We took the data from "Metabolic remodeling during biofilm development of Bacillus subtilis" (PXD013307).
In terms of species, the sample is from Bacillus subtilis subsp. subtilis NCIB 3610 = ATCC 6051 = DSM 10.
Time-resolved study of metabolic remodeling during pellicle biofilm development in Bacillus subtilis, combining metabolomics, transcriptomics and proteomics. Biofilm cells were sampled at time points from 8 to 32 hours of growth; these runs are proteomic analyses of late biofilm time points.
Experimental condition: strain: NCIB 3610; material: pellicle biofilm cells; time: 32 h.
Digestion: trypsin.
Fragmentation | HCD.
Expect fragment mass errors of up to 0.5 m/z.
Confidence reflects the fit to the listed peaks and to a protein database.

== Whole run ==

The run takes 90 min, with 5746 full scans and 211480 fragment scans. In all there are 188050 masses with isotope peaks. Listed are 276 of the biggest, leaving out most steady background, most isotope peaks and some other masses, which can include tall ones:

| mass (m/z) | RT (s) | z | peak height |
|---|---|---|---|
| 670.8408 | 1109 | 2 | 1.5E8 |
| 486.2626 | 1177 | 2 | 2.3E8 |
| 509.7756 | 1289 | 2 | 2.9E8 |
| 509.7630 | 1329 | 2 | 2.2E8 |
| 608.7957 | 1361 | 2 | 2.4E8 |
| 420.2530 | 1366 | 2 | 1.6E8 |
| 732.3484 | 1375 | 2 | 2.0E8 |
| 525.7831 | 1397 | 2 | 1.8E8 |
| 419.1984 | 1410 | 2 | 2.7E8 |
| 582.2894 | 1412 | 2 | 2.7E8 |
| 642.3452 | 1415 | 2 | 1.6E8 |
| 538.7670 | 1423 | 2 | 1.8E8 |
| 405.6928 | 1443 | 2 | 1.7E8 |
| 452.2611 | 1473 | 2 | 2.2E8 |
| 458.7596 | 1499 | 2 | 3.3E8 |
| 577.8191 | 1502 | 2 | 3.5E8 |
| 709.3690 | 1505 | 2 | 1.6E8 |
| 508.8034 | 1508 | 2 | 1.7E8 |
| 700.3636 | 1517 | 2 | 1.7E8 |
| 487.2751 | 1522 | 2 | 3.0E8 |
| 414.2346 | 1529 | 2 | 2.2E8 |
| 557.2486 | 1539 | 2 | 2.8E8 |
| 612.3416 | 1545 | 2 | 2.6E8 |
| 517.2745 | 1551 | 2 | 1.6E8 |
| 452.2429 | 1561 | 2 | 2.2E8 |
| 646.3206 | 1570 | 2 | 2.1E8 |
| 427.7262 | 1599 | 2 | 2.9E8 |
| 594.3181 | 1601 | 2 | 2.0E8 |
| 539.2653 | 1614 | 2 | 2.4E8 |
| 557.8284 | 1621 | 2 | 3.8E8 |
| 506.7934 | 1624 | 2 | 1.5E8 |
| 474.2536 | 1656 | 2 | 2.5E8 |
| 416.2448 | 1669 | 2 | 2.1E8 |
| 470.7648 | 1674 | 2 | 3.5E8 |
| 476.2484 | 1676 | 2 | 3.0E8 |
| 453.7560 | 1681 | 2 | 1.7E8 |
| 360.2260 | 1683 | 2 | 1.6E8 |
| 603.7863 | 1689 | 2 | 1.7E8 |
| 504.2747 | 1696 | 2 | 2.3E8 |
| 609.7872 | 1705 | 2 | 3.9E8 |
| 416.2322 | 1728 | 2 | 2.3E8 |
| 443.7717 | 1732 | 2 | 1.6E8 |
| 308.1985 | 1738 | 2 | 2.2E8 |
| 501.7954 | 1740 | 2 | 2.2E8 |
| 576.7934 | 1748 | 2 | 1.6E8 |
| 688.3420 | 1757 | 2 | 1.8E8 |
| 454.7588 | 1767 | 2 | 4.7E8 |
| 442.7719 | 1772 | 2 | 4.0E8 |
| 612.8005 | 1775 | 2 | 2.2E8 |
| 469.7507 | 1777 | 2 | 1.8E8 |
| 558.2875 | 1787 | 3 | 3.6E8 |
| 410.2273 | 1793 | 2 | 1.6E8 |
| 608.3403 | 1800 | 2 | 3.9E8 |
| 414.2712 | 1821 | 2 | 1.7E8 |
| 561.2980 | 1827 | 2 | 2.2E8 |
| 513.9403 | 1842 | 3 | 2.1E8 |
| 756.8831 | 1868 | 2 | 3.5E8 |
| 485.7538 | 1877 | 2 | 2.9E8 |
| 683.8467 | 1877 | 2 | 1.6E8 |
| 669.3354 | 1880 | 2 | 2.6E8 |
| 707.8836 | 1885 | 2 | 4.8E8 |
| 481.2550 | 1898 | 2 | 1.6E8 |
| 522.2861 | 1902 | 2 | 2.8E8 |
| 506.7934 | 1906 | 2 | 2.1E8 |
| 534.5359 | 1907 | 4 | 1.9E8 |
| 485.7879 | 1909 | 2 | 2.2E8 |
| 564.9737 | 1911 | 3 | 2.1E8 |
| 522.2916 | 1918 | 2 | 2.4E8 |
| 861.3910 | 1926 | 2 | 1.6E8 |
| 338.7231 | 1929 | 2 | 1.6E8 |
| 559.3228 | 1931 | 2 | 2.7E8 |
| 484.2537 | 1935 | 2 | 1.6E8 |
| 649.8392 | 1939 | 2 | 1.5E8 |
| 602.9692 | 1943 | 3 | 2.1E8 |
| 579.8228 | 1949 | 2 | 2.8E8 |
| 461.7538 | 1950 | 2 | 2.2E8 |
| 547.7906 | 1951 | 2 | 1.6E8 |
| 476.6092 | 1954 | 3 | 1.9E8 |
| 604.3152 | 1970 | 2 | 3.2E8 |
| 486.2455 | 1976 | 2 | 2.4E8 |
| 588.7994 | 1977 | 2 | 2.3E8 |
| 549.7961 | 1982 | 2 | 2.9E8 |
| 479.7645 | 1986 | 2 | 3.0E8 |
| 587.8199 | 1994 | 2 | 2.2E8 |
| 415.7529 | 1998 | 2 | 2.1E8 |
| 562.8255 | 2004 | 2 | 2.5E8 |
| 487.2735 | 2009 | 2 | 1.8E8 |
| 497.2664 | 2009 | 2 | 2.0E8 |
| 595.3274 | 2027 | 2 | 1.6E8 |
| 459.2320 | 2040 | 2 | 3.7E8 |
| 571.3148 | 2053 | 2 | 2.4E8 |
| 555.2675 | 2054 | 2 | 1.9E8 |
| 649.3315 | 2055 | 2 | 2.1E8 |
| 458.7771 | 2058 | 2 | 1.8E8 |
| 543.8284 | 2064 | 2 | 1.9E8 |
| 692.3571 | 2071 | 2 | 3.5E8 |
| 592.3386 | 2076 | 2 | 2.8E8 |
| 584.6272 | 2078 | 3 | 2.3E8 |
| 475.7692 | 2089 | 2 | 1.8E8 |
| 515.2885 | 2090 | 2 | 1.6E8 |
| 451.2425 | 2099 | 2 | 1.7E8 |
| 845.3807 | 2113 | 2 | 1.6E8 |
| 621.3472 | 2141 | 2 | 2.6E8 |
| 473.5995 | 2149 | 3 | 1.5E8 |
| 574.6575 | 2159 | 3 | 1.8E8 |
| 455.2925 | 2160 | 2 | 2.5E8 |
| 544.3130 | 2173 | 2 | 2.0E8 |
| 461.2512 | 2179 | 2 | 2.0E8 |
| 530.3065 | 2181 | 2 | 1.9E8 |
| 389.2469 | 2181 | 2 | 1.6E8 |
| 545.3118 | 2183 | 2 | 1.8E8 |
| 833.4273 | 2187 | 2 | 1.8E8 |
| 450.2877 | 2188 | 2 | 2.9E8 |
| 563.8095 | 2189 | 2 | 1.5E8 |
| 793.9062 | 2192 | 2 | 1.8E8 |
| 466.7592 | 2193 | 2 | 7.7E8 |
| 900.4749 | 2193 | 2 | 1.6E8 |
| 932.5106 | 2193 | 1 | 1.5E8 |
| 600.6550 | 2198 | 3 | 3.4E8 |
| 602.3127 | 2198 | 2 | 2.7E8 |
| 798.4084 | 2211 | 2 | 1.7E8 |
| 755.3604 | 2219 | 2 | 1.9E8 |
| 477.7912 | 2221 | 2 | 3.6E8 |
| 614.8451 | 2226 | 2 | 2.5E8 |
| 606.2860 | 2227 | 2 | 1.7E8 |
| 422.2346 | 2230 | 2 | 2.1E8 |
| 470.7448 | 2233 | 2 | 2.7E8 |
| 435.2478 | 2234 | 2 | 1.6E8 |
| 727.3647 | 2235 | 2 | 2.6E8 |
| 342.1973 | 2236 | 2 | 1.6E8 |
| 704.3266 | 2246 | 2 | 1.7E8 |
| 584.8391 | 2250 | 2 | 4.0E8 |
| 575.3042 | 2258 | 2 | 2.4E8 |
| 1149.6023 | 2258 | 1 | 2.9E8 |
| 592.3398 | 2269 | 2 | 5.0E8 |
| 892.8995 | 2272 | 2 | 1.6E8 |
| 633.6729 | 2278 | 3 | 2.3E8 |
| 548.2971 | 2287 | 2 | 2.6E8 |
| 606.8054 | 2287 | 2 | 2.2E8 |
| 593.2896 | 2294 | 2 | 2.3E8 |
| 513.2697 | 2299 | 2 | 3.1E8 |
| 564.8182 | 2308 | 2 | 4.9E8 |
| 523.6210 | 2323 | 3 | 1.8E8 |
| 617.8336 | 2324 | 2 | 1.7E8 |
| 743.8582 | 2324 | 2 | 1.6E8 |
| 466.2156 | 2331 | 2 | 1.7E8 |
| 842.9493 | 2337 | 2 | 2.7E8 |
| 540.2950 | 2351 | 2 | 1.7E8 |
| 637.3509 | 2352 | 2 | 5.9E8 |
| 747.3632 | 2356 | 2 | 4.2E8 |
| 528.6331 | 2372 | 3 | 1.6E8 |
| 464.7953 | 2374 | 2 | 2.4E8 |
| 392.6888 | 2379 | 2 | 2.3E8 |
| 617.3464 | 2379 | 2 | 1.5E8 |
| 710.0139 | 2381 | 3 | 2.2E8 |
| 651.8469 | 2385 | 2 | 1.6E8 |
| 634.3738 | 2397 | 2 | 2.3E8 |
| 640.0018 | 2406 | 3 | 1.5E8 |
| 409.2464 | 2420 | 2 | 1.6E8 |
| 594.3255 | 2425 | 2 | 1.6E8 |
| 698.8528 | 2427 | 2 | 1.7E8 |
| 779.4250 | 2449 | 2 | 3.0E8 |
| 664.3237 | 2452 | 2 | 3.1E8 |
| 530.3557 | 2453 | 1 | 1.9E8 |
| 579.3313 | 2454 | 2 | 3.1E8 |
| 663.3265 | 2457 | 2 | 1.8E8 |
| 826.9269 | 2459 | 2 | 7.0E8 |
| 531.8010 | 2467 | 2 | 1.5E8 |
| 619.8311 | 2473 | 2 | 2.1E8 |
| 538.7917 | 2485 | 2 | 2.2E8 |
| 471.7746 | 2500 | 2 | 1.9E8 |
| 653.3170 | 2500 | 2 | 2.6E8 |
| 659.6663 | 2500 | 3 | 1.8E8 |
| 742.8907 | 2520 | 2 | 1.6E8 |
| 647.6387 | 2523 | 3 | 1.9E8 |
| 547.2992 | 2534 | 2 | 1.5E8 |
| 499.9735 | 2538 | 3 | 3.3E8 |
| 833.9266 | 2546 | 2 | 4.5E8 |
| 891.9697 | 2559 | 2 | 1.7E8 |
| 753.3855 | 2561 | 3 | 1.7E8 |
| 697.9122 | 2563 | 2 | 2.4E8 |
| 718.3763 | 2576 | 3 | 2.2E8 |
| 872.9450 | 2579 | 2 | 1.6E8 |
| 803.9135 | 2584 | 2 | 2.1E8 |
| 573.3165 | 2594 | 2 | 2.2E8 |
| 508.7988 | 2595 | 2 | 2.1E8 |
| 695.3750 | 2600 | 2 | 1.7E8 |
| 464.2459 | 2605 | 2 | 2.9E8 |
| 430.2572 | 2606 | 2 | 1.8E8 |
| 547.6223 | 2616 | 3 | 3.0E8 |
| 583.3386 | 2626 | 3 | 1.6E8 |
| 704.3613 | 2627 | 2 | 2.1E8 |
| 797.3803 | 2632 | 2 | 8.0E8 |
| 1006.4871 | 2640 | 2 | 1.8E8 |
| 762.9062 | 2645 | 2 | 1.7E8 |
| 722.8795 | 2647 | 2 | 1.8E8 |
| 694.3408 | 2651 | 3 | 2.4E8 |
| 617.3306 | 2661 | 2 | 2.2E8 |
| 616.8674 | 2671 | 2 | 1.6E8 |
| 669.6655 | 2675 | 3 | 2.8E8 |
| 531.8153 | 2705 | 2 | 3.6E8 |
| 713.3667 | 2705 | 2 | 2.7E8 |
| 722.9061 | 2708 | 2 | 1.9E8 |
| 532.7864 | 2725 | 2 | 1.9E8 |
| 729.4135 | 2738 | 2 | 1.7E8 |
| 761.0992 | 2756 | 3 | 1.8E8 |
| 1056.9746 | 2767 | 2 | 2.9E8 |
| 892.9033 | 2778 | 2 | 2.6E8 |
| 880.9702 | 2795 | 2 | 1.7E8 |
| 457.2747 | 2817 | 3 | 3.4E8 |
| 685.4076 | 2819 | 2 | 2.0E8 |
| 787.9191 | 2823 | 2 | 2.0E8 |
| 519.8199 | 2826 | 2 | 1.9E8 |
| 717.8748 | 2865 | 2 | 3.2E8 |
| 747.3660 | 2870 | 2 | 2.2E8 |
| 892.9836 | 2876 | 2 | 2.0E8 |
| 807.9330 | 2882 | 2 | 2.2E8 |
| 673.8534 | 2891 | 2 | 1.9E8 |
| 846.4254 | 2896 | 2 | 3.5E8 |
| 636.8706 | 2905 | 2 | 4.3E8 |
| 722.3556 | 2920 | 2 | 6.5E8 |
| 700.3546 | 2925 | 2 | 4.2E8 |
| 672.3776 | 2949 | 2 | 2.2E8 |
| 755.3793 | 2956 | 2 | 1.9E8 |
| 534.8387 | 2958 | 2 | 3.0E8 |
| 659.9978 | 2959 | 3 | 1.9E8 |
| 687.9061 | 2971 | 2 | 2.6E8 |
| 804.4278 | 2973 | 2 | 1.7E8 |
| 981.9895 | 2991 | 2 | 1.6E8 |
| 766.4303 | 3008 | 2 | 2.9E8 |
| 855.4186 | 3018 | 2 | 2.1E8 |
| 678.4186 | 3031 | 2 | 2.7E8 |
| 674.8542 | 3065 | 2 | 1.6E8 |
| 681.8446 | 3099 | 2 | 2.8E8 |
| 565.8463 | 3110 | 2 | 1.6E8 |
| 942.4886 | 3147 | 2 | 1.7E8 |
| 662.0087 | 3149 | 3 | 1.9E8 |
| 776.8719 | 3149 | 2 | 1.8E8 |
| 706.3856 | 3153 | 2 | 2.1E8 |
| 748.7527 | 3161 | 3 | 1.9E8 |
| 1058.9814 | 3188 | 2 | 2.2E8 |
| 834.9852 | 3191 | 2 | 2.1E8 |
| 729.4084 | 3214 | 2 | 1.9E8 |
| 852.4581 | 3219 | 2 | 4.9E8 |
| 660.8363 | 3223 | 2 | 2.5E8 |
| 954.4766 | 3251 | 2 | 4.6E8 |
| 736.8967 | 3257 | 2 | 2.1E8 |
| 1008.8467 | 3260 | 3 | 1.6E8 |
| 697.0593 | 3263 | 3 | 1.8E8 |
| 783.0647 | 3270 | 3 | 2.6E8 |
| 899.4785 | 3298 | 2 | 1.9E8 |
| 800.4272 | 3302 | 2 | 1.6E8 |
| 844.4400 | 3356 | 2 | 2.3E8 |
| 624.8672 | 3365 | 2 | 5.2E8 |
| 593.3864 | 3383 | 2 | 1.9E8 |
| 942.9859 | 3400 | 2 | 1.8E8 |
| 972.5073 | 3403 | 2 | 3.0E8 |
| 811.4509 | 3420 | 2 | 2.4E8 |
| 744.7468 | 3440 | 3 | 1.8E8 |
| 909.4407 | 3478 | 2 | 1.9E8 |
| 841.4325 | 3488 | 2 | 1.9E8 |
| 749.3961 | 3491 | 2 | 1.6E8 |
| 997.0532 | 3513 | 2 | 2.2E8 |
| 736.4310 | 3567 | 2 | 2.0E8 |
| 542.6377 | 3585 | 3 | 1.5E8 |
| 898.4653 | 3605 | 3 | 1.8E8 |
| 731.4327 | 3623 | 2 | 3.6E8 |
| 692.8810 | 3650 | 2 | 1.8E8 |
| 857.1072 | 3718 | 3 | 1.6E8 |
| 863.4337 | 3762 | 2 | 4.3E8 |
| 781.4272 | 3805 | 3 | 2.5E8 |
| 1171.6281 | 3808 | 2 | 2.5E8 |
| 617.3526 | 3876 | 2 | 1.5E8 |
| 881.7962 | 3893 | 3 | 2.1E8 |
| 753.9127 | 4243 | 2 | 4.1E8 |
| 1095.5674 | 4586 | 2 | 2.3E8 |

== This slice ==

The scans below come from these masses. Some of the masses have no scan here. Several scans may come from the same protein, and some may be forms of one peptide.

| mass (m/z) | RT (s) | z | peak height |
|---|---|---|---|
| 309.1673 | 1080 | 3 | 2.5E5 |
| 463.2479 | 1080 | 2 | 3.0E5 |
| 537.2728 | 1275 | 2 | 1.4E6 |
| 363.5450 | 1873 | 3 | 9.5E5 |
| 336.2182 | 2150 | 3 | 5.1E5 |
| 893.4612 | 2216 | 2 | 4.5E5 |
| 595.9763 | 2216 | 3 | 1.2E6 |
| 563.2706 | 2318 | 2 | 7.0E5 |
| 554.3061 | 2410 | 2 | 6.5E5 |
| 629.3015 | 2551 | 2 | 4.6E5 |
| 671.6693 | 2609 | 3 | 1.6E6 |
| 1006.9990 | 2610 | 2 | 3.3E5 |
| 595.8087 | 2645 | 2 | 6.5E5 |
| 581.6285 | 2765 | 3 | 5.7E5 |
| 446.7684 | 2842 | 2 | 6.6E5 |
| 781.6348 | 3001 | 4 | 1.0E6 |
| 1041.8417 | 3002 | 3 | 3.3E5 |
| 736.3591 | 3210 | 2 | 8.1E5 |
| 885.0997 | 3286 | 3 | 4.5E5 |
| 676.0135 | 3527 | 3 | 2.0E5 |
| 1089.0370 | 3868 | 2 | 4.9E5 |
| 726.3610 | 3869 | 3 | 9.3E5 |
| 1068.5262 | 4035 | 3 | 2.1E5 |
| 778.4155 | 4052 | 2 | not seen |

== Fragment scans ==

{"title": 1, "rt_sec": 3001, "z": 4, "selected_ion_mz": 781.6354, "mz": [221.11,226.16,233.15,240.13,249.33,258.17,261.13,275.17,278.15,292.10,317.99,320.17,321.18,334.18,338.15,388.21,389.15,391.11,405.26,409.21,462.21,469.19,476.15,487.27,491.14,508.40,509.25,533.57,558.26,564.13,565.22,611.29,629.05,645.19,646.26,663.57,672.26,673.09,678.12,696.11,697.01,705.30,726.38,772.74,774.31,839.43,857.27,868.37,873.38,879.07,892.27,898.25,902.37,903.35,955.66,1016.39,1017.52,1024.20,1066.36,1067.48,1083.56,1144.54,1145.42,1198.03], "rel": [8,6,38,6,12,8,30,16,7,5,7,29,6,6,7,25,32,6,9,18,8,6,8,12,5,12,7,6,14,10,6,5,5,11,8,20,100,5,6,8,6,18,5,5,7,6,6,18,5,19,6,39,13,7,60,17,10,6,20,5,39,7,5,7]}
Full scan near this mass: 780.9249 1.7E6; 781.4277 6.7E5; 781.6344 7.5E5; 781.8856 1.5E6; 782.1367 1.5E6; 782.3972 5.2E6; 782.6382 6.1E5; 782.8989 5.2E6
Possible identities:
1. VGYLGPAATFTHLAVSSC(cam)FQNGAEHVAYR (0.99)
Protein: Prephenate dehydratase (pheA, P21203)
Peak labels: 292.10 -> a(3), 320.17 -> b(3), 338.15 -> y(2), 391.11 -> y(3)-H2O, 405.26 -> a(4), 409.21 -> y(3), 491.14 -> y(4)-NH3, 508.40 -> y(4), 645.19 -> y(5), 726.38 -> y(12)²⁺, 774.31 -> y(6), 879.07 -> y(24)³⁺, 898.25 -> y(16)²⁺, 902.37 -> y(8), 903.35 -> y(8) isotope, 1016.39 -> y(9), 1017.52 -> y(9) isotope, 1144.54 -> y(10), 1145.42 -> y(10) isotope, 1198.03 -> y(21)²⁺

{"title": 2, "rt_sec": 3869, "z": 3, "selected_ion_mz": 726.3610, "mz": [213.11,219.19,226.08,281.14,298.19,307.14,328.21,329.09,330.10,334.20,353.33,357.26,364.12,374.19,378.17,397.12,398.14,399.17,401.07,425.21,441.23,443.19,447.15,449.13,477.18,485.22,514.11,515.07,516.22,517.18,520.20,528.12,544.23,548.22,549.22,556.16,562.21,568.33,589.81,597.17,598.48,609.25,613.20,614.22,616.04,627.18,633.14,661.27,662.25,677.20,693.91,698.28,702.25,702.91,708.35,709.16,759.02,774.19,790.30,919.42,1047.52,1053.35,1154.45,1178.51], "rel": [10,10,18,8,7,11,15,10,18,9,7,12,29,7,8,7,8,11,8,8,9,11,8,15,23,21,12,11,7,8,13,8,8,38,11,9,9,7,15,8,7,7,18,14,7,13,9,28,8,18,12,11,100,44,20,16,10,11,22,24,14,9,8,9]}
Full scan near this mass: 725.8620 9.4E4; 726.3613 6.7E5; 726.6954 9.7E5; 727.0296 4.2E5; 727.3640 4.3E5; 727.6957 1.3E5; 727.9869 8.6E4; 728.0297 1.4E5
Possible identities:
1. AFDDVLIPGAMQELEALGC(cam)K (0.99)
Protein: Prephenate dehydratase (pheA, P21203)
Peak labels: 219.19 -> b(2), 307.14 -> y(2), 334.20 -> b(3), 364.12 -> y(3), 449.13 -> b(4), 477.18 -> y(4), 520.20 -> a(5), 548.22 -> y(5) or b(5), 589.81 -> y(10)²⁺, 661.27 -> b(6), 662.25 -> b(6) isotope, 677.20 -> y(6), 702.25 -> y(13)²⁺, 759.02 -> y(14)²⁺, 790.30 -> y(7), 919.42 -> y(8), 1047.52 -> y(9), 1053.35 -> y(19)²⁺, 1178.51 -> y(10)

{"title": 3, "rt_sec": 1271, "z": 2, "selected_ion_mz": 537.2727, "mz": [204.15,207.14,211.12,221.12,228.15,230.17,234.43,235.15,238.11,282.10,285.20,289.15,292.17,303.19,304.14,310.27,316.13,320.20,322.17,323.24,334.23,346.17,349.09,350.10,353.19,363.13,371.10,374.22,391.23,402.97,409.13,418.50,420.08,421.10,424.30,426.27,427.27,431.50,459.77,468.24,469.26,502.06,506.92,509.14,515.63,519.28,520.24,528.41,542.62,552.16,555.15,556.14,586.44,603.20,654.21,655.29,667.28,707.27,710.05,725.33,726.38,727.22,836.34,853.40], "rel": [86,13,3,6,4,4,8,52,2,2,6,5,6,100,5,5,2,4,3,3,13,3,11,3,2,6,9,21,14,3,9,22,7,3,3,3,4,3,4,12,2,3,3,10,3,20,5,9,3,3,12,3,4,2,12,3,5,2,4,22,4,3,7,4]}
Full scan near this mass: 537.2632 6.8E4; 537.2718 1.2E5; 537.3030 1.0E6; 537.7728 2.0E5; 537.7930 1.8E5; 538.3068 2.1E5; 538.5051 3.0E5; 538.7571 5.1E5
Possible identities: no reliable match

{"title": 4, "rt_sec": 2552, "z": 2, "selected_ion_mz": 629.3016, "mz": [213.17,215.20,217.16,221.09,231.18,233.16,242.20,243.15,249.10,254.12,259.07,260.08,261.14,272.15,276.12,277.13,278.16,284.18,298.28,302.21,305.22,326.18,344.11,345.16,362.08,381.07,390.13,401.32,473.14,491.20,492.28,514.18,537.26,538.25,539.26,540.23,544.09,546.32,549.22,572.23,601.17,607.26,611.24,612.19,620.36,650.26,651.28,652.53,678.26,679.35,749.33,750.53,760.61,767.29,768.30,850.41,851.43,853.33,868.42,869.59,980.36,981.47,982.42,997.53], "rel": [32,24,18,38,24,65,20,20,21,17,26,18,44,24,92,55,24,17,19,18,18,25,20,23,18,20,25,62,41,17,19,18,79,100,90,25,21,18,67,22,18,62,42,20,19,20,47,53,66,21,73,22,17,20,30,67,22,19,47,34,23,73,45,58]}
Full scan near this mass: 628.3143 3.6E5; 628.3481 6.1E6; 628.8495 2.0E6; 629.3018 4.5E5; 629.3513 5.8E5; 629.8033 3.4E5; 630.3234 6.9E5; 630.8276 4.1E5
Possible identities:
1. EMFTAEGFAVR (0.99)
Protein: Uncharacterized methyltransferase YrrT (yrrT, O32029)
Peak labels: 233.16 -> a(2), 261.14 -> b(2), 345.16 -> y(3), 390.13 -> b(3)-H2O, 491.20 -> b(4)-H2O, 492.28 -> y(4), 549.22 -> y(5), 620.36 -> parent-H2O²⁺, 678.26 -> y(6), 679.35 -> y(6) isotope, 749.33 -> y(7), 750.53 -> y(7) isotope, 850.41 -> y(8), 851.43 -> y(8) isotope, 997.53 -> y(9)

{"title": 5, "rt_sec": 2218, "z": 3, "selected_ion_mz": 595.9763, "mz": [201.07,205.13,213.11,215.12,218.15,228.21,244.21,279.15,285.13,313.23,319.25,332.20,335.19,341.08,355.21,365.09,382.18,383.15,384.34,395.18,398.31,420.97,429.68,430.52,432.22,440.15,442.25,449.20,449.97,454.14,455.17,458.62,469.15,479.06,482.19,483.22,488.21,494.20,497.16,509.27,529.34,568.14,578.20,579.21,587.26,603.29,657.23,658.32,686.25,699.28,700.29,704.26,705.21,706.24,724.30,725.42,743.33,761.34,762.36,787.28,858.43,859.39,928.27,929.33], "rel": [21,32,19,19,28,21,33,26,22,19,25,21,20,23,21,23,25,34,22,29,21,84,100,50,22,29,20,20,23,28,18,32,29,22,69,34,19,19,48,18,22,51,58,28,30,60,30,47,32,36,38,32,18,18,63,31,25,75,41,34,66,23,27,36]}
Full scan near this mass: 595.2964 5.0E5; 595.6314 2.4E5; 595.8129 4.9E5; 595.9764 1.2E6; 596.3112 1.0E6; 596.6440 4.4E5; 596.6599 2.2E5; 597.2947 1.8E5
Possible identities:
1. SGTHVLEFGPGTGNLTAK (0.99)
Protein: Uncharacterized methyltransferase YrrT (yrrT, O32029)
Peak labels: 201.07 -> y(2)-NH3, 218.15 -> y(2), 319.25 -> y(3), 365.09 -> b(4)-H2O, 383.15 -> b(4), 429.68 -> y(9)²⁺, 432.22 -> y(4), 458.62 -> y(10)²⁺, 482.19 -> b(5), 603.29 -> y(6), 704.26 -> y(7), 705.21 -> y(7) isotope, 724.30 -> b(7), 725.42 -> b(7) isotope, 743.33 -> y(8)-H2O, 761.34 -> y(8), 762.36 -> y(8) isotope, 858.43 -> y(9), 859.39 -> y(9) isotope

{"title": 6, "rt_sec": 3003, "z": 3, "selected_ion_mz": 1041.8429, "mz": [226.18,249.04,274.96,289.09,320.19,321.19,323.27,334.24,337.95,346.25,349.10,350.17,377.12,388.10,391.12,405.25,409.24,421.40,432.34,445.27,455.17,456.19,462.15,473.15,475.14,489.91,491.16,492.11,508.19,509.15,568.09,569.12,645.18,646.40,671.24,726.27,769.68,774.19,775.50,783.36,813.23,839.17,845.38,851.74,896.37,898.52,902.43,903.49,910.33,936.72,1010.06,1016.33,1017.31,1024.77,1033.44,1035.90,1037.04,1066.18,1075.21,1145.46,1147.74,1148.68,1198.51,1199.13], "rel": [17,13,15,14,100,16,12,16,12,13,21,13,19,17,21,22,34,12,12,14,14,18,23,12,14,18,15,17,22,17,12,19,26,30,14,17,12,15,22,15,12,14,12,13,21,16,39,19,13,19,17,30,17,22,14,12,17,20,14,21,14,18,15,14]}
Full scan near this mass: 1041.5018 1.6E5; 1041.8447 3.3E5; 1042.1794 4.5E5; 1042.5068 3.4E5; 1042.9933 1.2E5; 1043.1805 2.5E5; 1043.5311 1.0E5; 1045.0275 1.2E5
The same neutral mass as scan 1, in a different charge state and at about the same time. The peaks in common include scan 1's y(3), y(4), y(5), y(6), y(8), y(9), y(12)²⁺ and y(16)²⁺.
Possible identities:
1. VGYLGPAATFTHLAVSSC(cam)FQNGAEHVAYR (0.99)
Protein: Prephenate dehydratase (pheA, P21203)
Peak labels: 320.19 -> b(3), 323.27 -> y(5)²⁺, 337.95 -> y(2), 391.12 -> y(3)-H2O, 409.24 -> y(3), 491.16 -> y(4)-NH3, 508.19 -> y(4), 645.18 -> y(5), 646.40 -> y(11)²⁺, 726.27 -> y(12)²⁺, 774.19 -> y(6), 813.23 -> y(14)²⁺, 845.38 -> y(7), 898.52 -> y(16)²⁺, 902.43 -> y(8), 903.49 -> y(8) isotope, 1016.33 -> y(9), 1017.31 -> y(9) isotope, 1035.90 -> parent-H2O³⁺, 1147.74 -> y(20)²⁺

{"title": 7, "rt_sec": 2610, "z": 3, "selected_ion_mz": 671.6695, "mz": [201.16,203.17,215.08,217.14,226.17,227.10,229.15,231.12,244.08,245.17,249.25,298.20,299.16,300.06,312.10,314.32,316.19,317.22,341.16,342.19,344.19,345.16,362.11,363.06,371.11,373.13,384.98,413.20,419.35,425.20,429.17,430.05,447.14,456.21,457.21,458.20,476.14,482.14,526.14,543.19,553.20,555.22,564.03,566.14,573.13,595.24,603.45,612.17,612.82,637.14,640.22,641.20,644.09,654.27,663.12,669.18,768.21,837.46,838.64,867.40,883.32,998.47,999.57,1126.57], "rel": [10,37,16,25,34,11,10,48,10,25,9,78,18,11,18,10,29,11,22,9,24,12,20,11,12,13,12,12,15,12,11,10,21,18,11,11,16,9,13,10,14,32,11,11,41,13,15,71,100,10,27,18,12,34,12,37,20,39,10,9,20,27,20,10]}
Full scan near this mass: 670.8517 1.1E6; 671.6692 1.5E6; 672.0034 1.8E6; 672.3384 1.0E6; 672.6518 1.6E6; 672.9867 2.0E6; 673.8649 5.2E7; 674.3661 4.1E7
Possible identities:
1. TTLMVMLPQDDQSGALHR (0.99)
Protein: Prephenate dehydratase (pheA, P21203)
Peak labels: 203.17 -> b(2), 298.20 -> b(3)-H2O, 312.10 -> y(2), 316.19 -> b(3), 425.20 -> y(3), 429.17 -> b(4)-H2O, 447.14 -> b(4), 553.20 -> y(5), 564.03 -> y(10)²⁺, 612.17 -> y(11)²⁺, 640.22 -> y(6), 669.18 -> y(12)²⁺, 768.21 -> y(7), 883.32 -> y(8), 998.47 -> y(9), 999.57 -> y(9) isotope, 1126.57 -> y(10)

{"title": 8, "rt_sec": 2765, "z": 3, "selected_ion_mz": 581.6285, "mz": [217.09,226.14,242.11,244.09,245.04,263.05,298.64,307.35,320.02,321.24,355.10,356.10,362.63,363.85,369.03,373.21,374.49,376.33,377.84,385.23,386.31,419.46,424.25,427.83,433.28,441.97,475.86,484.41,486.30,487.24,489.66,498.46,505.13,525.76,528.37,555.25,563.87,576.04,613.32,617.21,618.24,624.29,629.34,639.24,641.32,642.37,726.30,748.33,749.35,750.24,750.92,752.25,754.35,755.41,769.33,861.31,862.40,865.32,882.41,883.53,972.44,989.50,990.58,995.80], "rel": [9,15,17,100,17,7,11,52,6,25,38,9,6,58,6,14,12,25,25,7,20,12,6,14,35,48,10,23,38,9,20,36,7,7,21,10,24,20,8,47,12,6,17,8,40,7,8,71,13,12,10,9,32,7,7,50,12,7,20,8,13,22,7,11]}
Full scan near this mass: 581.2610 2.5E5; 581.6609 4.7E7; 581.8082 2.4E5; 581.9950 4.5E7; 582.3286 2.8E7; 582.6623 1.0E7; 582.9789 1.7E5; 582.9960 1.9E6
Possible identities:
1. YTDNM(ox)IQLFHLFGK (0.70)
Protein: Ethanolamine permease (eutH, A0A164Z5B3), if the peptide is right
Peak labels: 441.97 -> b(7)²⁺, 498.46 -> b(8)²⁺, 624.29 -> b(5)-NH3, 641.32 -> b(5), 642.37 -> b(5) isotope, 726.30 -> a(6), 748.33 -> y(6), 749.35 -> y(6) isotope, 754.35 -> b(6), 755.41 -> b(6) isotope, 861.31 -> y(7), 862.40 -> y(7) isotope, 865.32 -> b(7)-NH3, 882.41 -> b(7), 883.53 -> b(7) isotope, 989.50 -> y(8), 990.58 -> y(8) isotope

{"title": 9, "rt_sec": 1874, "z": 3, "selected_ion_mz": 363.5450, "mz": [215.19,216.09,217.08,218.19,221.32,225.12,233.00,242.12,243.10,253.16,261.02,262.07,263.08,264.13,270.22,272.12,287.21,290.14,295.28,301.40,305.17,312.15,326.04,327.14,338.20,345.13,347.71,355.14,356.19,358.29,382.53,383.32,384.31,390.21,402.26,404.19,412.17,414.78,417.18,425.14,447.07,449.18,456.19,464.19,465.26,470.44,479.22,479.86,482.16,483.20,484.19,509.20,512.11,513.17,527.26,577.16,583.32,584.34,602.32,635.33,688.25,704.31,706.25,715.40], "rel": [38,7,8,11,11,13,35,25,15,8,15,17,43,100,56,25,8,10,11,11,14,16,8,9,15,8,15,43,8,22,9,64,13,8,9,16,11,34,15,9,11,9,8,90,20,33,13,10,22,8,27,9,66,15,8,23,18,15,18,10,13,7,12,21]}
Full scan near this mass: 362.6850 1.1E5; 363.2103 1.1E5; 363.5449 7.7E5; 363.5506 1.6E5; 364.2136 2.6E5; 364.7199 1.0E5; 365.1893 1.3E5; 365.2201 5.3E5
Possible identities: not identified

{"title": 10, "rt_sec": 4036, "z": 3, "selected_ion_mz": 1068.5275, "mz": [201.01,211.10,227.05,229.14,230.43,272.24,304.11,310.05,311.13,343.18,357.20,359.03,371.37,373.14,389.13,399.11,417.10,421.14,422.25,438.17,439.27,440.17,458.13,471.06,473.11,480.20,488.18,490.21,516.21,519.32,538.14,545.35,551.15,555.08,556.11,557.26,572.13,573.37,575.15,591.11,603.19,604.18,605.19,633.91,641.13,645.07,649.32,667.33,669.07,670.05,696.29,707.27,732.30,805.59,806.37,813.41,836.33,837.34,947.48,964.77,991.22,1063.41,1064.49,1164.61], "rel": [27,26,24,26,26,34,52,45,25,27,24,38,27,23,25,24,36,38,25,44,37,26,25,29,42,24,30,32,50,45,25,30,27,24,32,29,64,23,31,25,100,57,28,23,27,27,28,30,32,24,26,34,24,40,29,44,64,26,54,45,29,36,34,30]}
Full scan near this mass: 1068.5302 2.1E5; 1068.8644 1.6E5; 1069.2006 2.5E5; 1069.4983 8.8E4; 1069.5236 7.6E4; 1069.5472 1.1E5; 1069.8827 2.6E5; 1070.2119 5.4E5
Possible identities:
1. GREFIPLFEDWAATYDQTVQGLDIQYK (0.99)
Protein: Uncharacterized methyltransferase YrrT (yrrT, O32029)
Peak labels: 310.05 -> y(2), 343.18 -> b(3), 438.17 -> y(3), 473.11 -> b(4)-NH3, 490.21 -> b(4), 545.35 -> b(9)²⁺, 551.15 -> y(4), 603.19 -> b(5), 649.32 -> y(5)-NH3, 696.29 -> b(11)²⁺, 813.41 -> b(7), 836.33 -> y(7), 837.34 -> y(7) isotope, 1063.41 -> y(9), 1164.61 -> y(10)

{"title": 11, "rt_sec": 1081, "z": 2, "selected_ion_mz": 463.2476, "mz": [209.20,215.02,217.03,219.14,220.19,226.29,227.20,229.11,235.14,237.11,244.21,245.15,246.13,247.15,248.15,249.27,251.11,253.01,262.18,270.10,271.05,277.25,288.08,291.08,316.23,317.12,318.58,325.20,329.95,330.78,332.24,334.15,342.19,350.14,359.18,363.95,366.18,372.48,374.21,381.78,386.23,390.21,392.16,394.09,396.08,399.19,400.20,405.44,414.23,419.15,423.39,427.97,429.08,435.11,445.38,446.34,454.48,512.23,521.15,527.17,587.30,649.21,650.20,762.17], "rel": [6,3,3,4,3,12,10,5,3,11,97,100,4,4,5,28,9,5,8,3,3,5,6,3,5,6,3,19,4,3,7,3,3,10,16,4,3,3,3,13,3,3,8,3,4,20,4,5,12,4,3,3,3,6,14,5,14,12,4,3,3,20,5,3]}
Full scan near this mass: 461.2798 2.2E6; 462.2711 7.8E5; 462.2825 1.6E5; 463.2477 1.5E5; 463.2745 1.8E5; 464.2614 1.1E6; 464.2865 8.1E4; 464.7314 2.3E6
Possible identities:
1. YLHLHDK (0.98)
Protein: Uncharacterized methyltransferase YrrT (yrrT, O32029)
Peak labels: 244.21 -> y(2)-H2O, 245.15 -> y(2)-NH3, 249.27 -> a(2), 262.18 -> y(2), 325.20 -> y(5)²⁺, 381.78 -> y(6)²⁺, 386.23 -> a(3), 399.19 -> y(3), 400.20 -> y(3) isotope, 414.23 -> b(3), 454.48 -> parent-H2O²⁺, 512.23 -> y(4), 649.21 -> y(5), 650.20 -> y(5) isotope

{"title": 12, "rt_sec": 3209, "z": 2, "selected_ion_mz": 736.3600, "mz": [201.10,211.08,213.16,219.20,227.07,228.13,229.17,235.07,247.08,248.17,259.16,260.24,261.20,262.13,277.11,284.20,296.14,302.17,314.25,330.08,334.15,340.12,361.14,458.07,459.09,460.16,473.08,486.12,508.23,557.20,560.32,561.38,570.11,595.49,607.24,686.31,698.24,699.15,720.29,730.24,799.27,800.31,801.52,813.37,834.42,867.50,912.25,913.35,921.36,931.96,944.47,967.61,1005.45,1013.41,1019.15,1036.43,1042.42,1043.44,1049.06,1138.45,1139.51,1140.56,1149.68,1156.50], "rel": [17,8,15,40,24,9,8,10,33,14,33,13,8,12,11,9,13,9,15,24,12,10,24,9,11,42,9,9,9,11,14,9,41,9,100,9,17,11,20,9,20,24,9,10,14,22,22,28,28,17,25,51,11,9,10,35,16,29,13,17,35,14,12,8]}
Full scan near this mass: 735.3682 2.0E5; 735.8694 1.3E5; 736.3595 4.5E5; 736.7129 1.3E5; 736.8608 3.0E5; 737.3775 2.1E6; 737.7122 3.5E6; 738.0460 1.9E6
Possible identities:
1. VFSPELTFNMMR (0.99)
Protein: Uncharacterized transcriptional regulatory protein YvfU (yvfU, O07019)
Peak labels: 219.20 -> a(2), 247.08 -> b(2), 334.15 -> b(3), 560.32 -> b(5), 570.11 -> y(9)²⁺, 698.24 -> y(5), 799.27 -> y(6), 912.25 -> y(7), 921.36 -> b(8), 1138.45 -> y(9)

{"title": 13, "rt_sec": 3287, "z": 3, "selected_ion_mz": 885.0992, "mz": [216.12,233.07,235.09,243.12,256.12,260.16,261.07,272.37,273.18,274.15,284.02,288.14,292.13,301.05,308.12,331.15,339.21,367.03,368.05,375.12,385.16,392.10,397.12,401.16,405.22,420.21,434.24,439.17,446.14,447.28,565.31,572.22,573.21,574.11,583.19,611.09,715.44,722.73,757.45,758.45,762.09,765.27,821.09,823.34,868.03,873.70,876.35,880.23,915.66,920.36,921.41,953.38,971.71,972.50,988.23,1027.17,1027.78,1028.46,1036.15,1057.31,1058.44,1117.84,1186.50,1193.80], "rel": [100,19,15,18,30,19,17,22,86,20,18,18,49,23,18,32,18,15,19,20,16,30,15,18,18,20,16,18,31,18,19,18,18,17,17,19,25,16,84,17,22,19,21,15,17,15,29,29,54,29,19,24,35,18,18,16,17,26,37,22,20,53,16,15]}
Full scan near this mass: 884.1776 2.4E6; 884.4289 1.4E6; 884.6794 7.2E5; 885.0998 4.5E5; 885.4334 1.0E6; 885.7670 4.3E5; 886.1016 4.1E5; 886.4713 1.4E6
Possible identities:
1. SQGFYQLANDLETEHYPTLDALK (0.99)
Protein: Uncharacterized methyltransferase YrrT (yrrT, O32029)
Peak labels: 216.12 -> b(2), 243.12 -> y(2)-NH3, 256.12 -> b(3)-NH3, 260.16 -> y(2), 273.18 -> b(3), 292.13 -> b(5)²⁺, 331.15 -> y(3), 420.21 -> b(4), 446.14 -> y(4), 583.19 -> b(5), 757.45 -> y(7), 758.45 -> y(7) isotope, 765.27 -> y(13)²⁺, 823.34 -> y(14)²⁺, 880.23 -> y(15)²⁺, 915.66 -> y(16)²⁺, 920.36 -> y(8), 921.41 -> y(8) isotope, 971.71 -> y(17)²⁺, 1036.15 -> y(18)²⁺, 1117.84 -> y(19)²⁺, 1186.50 -> y(10)

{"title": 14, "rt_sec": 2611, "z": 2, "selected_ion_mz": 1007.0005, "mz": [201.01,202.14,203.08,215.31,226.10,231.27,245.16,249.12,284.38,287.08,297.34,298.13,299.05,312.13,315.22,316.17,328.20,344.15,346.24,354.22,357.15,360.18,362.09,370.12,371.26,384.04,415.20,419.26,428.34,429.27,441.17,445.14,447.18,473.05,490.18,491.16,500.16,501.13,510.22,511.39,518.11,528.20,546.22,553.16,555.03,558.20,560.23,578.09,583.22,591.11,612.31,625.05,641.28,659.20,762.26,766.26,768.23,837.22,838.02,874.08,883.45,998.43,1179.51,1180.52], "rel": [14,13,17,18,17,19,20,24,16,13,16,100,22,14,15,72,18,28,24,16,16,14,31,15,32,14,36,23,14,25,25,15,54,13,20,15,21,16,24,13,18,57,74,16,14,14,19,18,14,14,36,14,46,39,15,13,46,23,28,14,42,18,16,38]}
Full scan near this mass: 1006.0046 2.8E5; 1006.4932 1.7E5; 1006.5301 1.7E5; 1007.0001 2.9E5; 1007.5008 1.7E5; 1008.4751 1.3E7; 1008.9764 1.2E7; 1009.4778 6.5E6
Same neutral mass as scan 7, at another charge and at about the same time. Recurring here: that scan's b(2), b(3), b(4), y(2), y(5), y(7), y(8) and y(11)²⁺.
Possible identities:
1. TTLMVMLPQDDQSGALHR (0.99)
Protein: Prephenate dehydratase (pheA, P21203)
Peak labels: 203.08 -> b(2), 298.13 -> b(3)-H2O, 312.13 -> y(2), 316.17 -> b(3), 419.26 -> a(4), 429.27 -> b(4)-H2O, 447.18 -> b(4), 528.20 -> b(5)-H2O, 546.22 -> b(5), 553.16 -> y(5), 612.31 -> y(11)²⁺, 659.20 -> b(6)-H2O, 768.23 -> y(7), 883.45 -> y(8)

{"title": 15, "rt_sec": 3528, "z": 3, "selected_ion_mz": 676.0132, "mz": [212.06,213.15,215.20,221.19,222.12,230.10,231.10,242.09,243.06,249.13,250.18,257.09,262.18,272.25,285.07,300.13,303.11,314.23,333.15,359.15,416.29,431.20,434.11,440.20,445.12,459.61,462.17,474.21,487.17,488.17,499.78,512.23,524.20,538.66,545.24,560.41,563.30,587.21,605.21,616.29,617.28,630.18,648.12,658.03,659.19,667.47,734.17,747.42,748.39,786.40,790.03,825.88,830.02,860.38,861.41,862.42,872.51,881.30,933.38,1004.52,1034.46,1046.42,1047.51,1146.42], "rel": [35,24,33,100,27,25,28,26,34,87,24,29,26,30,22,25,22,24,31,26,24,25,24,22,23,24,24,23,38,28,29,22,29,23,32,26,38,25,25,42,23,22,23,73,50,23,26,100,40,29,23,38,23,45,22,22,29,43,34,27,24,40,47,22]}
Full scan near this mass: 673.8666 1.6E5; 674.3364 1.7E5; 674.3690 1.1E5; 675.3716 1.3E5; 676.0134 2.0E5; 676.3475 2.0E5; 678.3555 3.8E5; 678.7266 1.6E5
Possible identities:
1. FTQQNDFVWIMEAIKR (0.99)
Protein: Uncharacterized methyltransferase YrrT (yrrT, O32029)
Peak labels: 221.19 -> a(2), 231.10 -> b(2)-H2O, 249.13 -> b(2), 285.07 -> y(2)-H2O, 303.11 -> y(2), 359.15 -> b(3)-H2O, 416.29 -> y(3), 487.17 -> y(4), 524.20 -> y(8)²⁺, 616.29 -> y(5), 734.17 -> b(6), 747.42 -> y(6), 748.39 -> y(6) isotope, 825.88 -> y(13)²⁺, 860.38 -> y(7), 861.41 -> y(7) isotope, 881.30 -> b(7), 1046.42 -> y(8)

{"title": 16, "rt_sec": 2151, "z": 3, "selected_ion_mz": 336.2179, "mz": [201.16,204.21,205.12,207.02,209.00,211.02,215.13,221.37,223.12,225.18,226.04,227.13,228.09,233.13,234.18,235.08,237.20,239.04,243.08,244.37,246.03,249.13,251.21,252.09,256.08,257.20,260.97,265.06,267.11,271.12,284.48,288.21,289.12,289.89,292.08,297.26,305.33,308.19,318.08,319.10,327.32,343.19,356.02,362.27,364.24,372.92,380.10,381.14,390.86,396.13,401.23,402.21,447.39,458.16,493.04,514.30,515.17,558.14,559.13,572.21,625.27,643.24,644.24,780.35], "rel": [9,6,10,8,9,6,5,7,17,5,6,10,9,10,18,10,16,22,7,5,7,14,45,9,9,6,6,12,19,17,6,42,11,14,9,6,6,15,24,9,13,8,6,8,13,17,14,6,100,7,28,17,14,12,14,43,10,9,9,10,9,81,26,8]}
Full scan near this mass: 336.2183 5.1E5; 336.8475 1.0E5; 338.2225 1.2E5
Possible identities:
1. IIHELLLR (0.99)
Protein: Allantoate amidohydrolase (pucF, O32149)
Peak labels: 227.13 -> b(2), 260.97 -> y(6)³⁺, 271.12 -> y(2)-NH3, 288.21 -> y(2), 364.24 -> b(3), 390.86 -> y(6)²⁺, 401.23 -> y(3), 447.39 -> y(7)²⁺, 514.30 -> y(4), 515.17 -> y(4) isotope, 643.24 -> y(5), 644.24 -> y(5) isotope, 780.35 -> y(6)

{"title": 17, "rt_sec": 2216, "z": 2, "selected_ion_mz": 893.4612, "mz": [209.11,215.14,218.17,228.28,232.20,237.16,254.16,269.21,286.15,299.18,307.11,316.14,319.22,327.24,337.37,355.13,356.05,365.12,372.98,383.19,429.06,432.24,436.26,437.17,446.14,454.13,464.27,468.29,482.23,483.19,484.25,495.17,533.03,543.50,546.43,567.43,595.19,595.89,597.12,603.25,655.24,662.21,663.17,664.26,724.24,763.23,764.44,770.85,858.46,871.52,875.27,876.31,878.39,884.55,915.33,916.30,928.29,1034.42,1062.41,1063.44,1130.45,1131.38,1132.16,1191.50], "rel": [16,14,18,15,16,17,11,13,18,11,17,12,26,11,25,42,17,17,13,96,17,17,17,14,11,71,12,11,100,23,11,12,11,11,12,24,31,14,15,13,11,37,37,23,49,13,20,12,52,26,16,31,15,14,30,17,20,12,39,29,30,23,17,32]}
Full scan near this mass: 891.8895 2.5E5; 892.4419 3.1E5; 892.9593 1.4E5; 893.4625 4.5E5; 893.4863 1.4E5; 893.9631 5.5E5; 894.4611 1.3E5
Same neutral mass as scan 5, at another charge and at about the same time. Recurring here: that scan's b(4), b(5), b(7), y(2), y(3), y(4), y(6) and y(9).
Possible identities:
1. SGTHVLEFGPGTGNLTAK (0.99)
Protein: Uncharacterized methyltransferase YrrT (yrrT, O32029)
Peak labels: 218.17 -> y(2), 319.22 -> y(3), 355.13 -> a(4), 365.12 -> b(4)-H2O, 383.19 -> b(4), 432.24 -> y(4), 454.13 -> a(5), 464.27 -> b(5)-H2O, 482.23 -> b(5), 483.19 -> b(5) isotope, 546.43 -> y(5), 595.19 -> b(6), 603.25 -> y(6), 724.24 -> b(7), 770.85 -> y(15)²⁺, 858.46 -> y(9), 871.52 -> b(8), 884.55 -> parent-H2O²⁺, 915.33 -> y(10), 916.30 -> y(10) isotope, 928.29 -> b(9), 1062.41 -> y(11), 1063.44 -> y(11) isotope, 1191.50 -> y(12)

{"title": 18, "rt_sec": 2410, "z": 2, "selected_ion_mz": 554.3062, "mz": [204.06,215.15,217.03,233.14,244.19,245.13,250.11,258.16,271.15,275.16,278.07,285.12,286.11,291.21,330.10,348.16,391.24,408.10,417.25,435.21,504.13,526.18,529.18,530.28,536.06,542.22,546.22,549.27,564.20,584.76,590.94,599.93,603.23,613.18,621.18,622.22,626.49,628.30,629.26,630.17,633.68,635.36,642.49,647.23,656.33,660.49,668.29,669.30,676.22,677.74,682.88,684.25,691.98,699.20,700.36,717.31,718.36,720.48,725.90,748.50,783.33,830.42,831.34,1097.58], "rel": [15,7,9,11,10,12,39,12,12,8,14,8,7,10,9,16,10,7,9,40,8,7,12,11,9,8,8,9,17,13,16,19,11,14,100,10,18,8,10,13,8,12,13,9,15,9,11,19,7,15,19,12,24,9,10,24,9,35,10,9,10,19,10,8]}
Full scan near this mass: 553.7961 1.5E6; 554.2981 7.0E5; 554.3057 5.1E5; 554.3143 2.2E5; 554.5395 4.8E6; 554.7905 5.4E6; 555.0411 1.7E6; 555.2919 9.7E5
Possible identities:
1. NYISEIIQK (0.80)
Protein: Uncharacterized transcriptional regulatory protein YvfU (yvfU, O07019), if the peptide is right
Peak labels: 250.11 -> a(2), 275.16 -> y(2), 278.07 -> b(2), 391.24 -> b(3), 546.22 -> parent-NH3²⁺, 630.17 -> y(5), 700.36 -> y(6)-NH3, 717.31 -> y(6), 718.36 -> y(6) isotope, 720.48 -> b(6), 830.42 -> y(7), 831.34 -> y(7) isotope

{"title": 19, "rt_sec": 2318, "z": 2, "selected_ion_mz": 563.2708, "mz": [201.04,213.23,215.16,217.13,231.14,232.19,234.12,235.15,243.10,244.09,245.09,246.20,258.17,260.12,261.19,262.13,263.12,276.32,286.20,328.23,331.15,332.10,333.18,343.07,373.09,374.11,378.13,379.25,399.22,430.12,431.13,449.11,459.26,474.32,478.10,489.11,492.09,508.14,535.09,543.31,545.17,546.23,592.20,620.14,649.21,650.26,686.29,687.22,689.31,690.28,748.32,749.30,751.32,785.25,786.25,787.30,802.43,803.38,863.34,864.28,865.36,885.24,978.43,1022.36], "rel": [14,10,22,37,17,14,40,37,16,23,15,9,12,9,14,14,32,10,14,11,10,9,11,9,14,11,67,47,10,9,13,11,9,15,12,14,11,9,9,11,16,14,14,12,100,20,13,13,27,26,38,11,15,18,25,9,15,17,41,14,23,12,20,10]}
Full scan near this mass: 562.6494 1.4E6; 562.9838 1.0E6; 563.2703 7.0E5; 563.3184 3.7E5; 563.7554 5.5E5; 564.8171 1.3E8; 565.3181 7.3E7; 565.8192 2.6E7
Possible identities:
1. FDDVGNVFGR (0.99)
Protein: Allantoate amidohydrolase (pucF, O32149)
Peak labels: 263.12 -> b(2), 378.13 -> b(3), 449.11 -> a(4), 459.26 -> b(4)-H2O, 478.10 -> y(4), 592.20 -> y(5), 649.21 -> y(6), 650.26 -> y(6) isotope, 748.32 -> y(7), 749.30 -> y(7) isotope, 863.34 -> y(8), 864.28 -> y(8) isotope, 978.43 -> y(9)

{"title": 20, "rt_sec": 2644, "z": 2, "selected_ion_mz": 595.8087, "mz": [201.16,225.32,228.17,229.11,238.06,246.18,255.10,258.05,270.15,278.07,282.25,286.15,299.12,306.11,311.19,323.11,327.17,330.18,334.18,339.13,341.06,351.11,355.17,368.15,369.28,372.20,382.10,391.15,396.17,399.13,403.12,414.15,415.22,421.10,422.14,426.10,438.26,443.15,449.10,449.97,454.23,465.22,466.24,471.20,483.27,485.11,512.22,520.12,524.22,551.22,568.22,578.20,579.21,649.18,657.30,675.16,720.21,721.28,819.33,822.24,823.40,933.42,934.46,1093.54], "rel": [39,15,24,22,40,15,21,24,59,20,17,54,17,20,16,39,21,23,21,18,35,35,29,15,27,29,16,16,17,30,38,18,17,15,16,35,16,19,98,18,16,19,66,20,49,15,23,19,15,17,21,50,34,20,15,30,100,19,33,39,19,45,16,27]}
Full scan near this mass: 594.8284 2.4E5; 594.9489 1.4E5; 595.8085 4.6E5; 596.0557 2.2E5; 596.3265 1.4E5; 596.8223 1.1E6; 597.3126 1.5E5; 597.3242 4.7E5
Possible identities:
1. SGLNVAEELMK (0.99)
Protein: Uncharacterized transcriptional regulatory protein YvfU (yvfU, O07019)
Peak labels: 258.05 -> b(3), 278.07 -> y(2), 355.17 -> b(4)-NH3, 372.20 -> b(4), 391.15 -> y(3), 454.23 -> b(5)-NH3, 471.20 -> b(5), 520.12 -> y(4), 524.22 -> b(6)-H2O or y(9)²⁺, 649.18 -> y(5), 720.21 -> y(6), 721.28 -> y(6) isotope, 819.33 -> y(7), 933.42 -> y(8), 934.46 -> y(8) isotope

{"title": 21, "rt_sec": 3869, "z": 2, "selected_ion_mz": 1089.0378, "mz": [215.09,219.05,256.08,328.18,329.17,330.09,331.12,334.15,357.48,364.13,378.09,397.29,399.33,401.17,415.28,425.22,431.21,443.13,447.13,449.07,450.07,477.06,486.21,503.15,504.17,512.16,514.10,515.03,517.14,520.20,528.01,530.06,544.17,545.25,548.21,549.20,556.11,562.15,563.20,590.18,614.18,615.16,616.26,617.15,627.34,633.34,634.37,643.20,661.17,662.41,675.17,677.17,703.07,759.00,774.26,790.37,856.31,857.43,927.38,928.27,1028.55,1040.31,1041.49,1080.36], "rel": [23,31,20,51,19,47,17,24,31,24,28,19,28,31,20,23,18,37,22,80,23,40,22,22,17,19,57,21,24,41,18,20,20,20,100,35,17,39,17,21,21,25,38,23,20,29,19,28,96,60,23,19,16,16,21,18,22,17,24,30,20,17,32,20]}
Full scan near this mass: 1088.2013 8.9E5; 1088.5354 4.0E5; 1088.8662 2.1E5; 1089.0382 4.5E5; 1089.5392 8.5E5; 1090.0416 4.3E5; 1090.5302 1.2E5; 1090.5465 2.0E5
The same neutral mass as scan 2, at another charge and at about the same time. Recurring here: scan 2's b(3), b(4), b(6), y(3), y(4), y(6), y(7) and y(14)²⁺.
Possible identities:
1. AFDDVLIPGAMQELEALGC(cam)K (0.99)
Protein: Prephenate dehydratase (pheA, P21203)
Peak labels: 219.05 -> b(2), 334.15 -> b(3), 364.13 -> y(3), 449.07 -> b(4), 450.07 -> b(4) isotope, 477.06 -> y(4), 520.20 -> a(5), 530.06 -> b(5)-H2O, 548.21 -> y(5) or b(5), 633.34 -> a(6), 643.20 -> b(6)-H2O, 661.17 -> b(6), 677.17 -> y(6), 759.00 -> y(14)²⁺, 774.26 -> b(7), 790.37 -> y(7), 928.27 -> b(9)

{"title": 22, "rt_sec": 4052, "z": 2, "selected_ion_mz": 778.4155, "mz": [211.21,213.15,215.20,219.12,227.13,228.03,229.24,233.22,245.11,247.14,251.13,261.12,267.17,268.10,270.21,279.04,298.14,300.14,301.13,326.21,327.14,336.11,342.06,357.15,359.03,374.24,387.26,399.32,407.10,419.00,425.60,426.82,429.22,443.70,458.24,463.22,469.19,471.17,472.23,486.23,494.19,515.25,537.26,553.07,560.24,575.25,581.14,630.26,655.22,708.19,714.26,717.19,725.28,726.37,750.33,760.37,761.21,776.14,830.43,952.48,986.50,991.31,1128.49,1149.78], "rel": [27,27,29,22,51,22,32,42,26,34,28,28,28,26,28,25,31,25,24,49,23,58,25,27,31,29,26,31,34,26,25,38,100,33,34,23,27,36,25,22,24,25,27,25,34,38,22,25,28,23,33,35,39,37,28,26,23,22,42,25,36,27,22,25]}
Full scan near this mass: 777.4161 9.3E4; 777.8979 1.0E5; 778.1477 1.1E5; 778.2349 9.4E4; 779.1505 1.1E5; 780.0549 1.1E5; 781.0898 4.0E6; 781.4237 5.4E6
Possible identities:
1. YDGAYGVLAAMLALK (0.25)
2. YDGAYGVLAAMLAIK (0.25)
Protein: Allantoate amidohydrolase (pucF, O32149), if the peptide is right
Peak labels under the best match: 251.13 -> a(2), 279.04 -> b(2), 336.11 -> b(3), 407.10 -> b(4), 575.25 -> y(5), 708.19 -> b(7)-H2O, 717.19 -> y(7), 830.43 -> y(8), 986.50 -> y(10)

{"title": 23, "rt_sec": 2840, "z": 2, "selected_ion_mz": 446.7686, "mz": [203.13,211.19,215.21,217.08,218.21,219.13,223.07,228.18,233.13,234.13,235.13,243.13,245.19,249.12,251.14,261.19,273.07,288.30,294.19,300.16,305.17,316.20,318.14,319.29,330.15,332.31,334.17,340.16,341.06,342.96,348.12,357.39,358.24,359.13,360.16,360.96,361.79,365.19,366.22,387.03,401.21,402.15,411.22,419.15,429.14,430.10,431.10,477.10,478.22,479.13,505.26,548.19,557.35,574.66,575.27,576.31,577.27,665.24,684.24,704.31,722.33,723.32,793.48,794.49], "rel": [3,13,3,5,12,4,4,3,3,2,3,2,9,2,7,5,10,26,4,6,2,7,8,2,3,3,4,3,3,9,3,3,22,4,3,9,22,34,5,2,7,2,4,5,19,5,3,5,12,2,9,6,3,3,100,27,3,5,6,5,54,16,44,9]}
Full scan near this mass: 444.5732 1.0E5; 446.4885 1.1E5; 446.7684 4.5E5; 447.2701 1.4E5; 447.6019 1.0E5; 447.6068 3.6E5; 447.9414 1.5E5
Possible identities:
1. VAFPIFAK (0.95)
Protein: Teichuronic acid biosynthesis protein TuaB (tuaB, O32273)
Peak labels: 218.21 -> y(2), 288.30 -> y(5)²⁺, 300.16 -> b(3)-H2O, 318.14 -> b(3), 348.12 -> y(3)-NH3, 361.79 -> y(6)²⁺, 365.19 -> y(3), 366.22 -> y(3) isotope, 478.22 -> y(4), 479.13 -> y(4) isotope, 575.27 -> y(5), 576.31 -> y(5) isotope, 722.33 -> y(6), 723.32 -> y(6) isotope, 793.48 -> y(7), 794.49 -> y(7) isotope

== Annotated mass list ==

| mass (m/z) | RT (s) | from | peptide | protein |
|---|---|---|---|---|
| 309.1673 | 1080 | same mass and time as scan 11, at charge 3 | YLHLHDK | yrrT |
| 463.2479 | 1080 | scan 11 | YLHLHDK | yrrT |
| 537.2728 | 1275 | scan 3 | unknown | - |
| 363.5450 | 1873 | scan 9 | unknown | - |
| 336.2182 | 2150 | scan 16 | IIHELLLR | pucF |
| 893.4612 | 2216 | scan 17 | SGTHVLEFGPGTGNLTAK | yrrT |
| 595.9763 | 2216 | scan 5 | SGTHVLEFGPGTGNLTAK | yrrT |
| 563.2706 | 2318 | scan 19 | FDDVGNVFGR | pucF |
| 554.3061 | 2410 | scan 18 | NYISEIIQK (uncertain) | yvfU, if the peptide is right |
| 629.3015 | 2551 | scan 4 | EMFTAEGFAVR | yrrT |
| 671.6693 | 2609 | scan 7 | TTLMVMLPQDDQSGALHR | pheA |
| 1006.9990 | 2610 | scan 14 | TTLMVMLPQDDQSGALHR | pheA |
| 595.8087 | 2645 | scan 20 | SGLNVAEELMK | yvfU |
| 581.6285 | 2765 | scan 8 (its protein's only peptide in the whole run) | YTDNM(ox)IQLFHLFGK (uncertain) | eutH, if the peptide is right (rests on one peptide) |
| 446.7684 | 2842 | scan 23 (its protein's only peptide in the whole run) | VAFPIFAK | tuaB (rests on one peptide) |
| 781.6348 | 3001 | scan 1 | VGYLGPAATFTHLAVSSC(cam)FQNGAEHVAYR | pheA |
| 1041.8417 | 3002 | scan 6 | VGYLGPAATFTHLAVSSC(cam)FQNGAEHVAYR | pheA |
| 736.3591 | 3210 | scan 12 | VFSPELTFNMMR | yvfU |
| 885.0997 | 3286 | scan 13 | SQGFYQLANDLETEHYPTLDALK | yrrT |
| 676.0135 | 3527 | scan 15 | FTQQNDFVWIMEAIKR | yrrT |
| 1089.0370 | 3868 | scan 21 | AFDDVLIPGAMQELEALGC(cam)K | pheA |
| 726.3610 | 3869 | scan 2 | AFDDVLIPGAMQELEALGC(cam)K | pheA |
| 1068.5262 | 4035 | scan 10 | GREFIPLFEDWAATYDQTVQGLDIQYK | yrrT |
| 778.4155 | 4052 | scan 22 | YDGAYGVLAAMLALK (only a guess) | pucF, if the peptide is right |

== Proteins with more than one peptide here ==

- Scans 1, 2, 6, 7, 14 and 21: 3 peptides of Prephenate dehydratase (pheA, P21203). These scans cover residues 3-31, 201-218 and 254-273 of its 285 residues.
- Scans 4, 5, 10, 11, 13, 15 and 17: 6 peptides of Uncharacterized methyltransferase YrrT (yrrT, O32029). These scans cover residues 2-28, 45-62, 135-141 and 164-213 of its 213 residues.
- Scans 12 and 20: 2 peptides of Uncharacterized transcriptional regulatory protein YvfU (yvfU, O07019). These scans cover residues 61-71 and 124-135 of its 200 residues. Scan 18 may belong here too.
- Scans 16 and 19: 2 peptides of Allantoate amidohydrolase (pucF, O32149). These scans cover residues 59-68 and 248-255 of its 412 residues. Scan 22 may belong here too.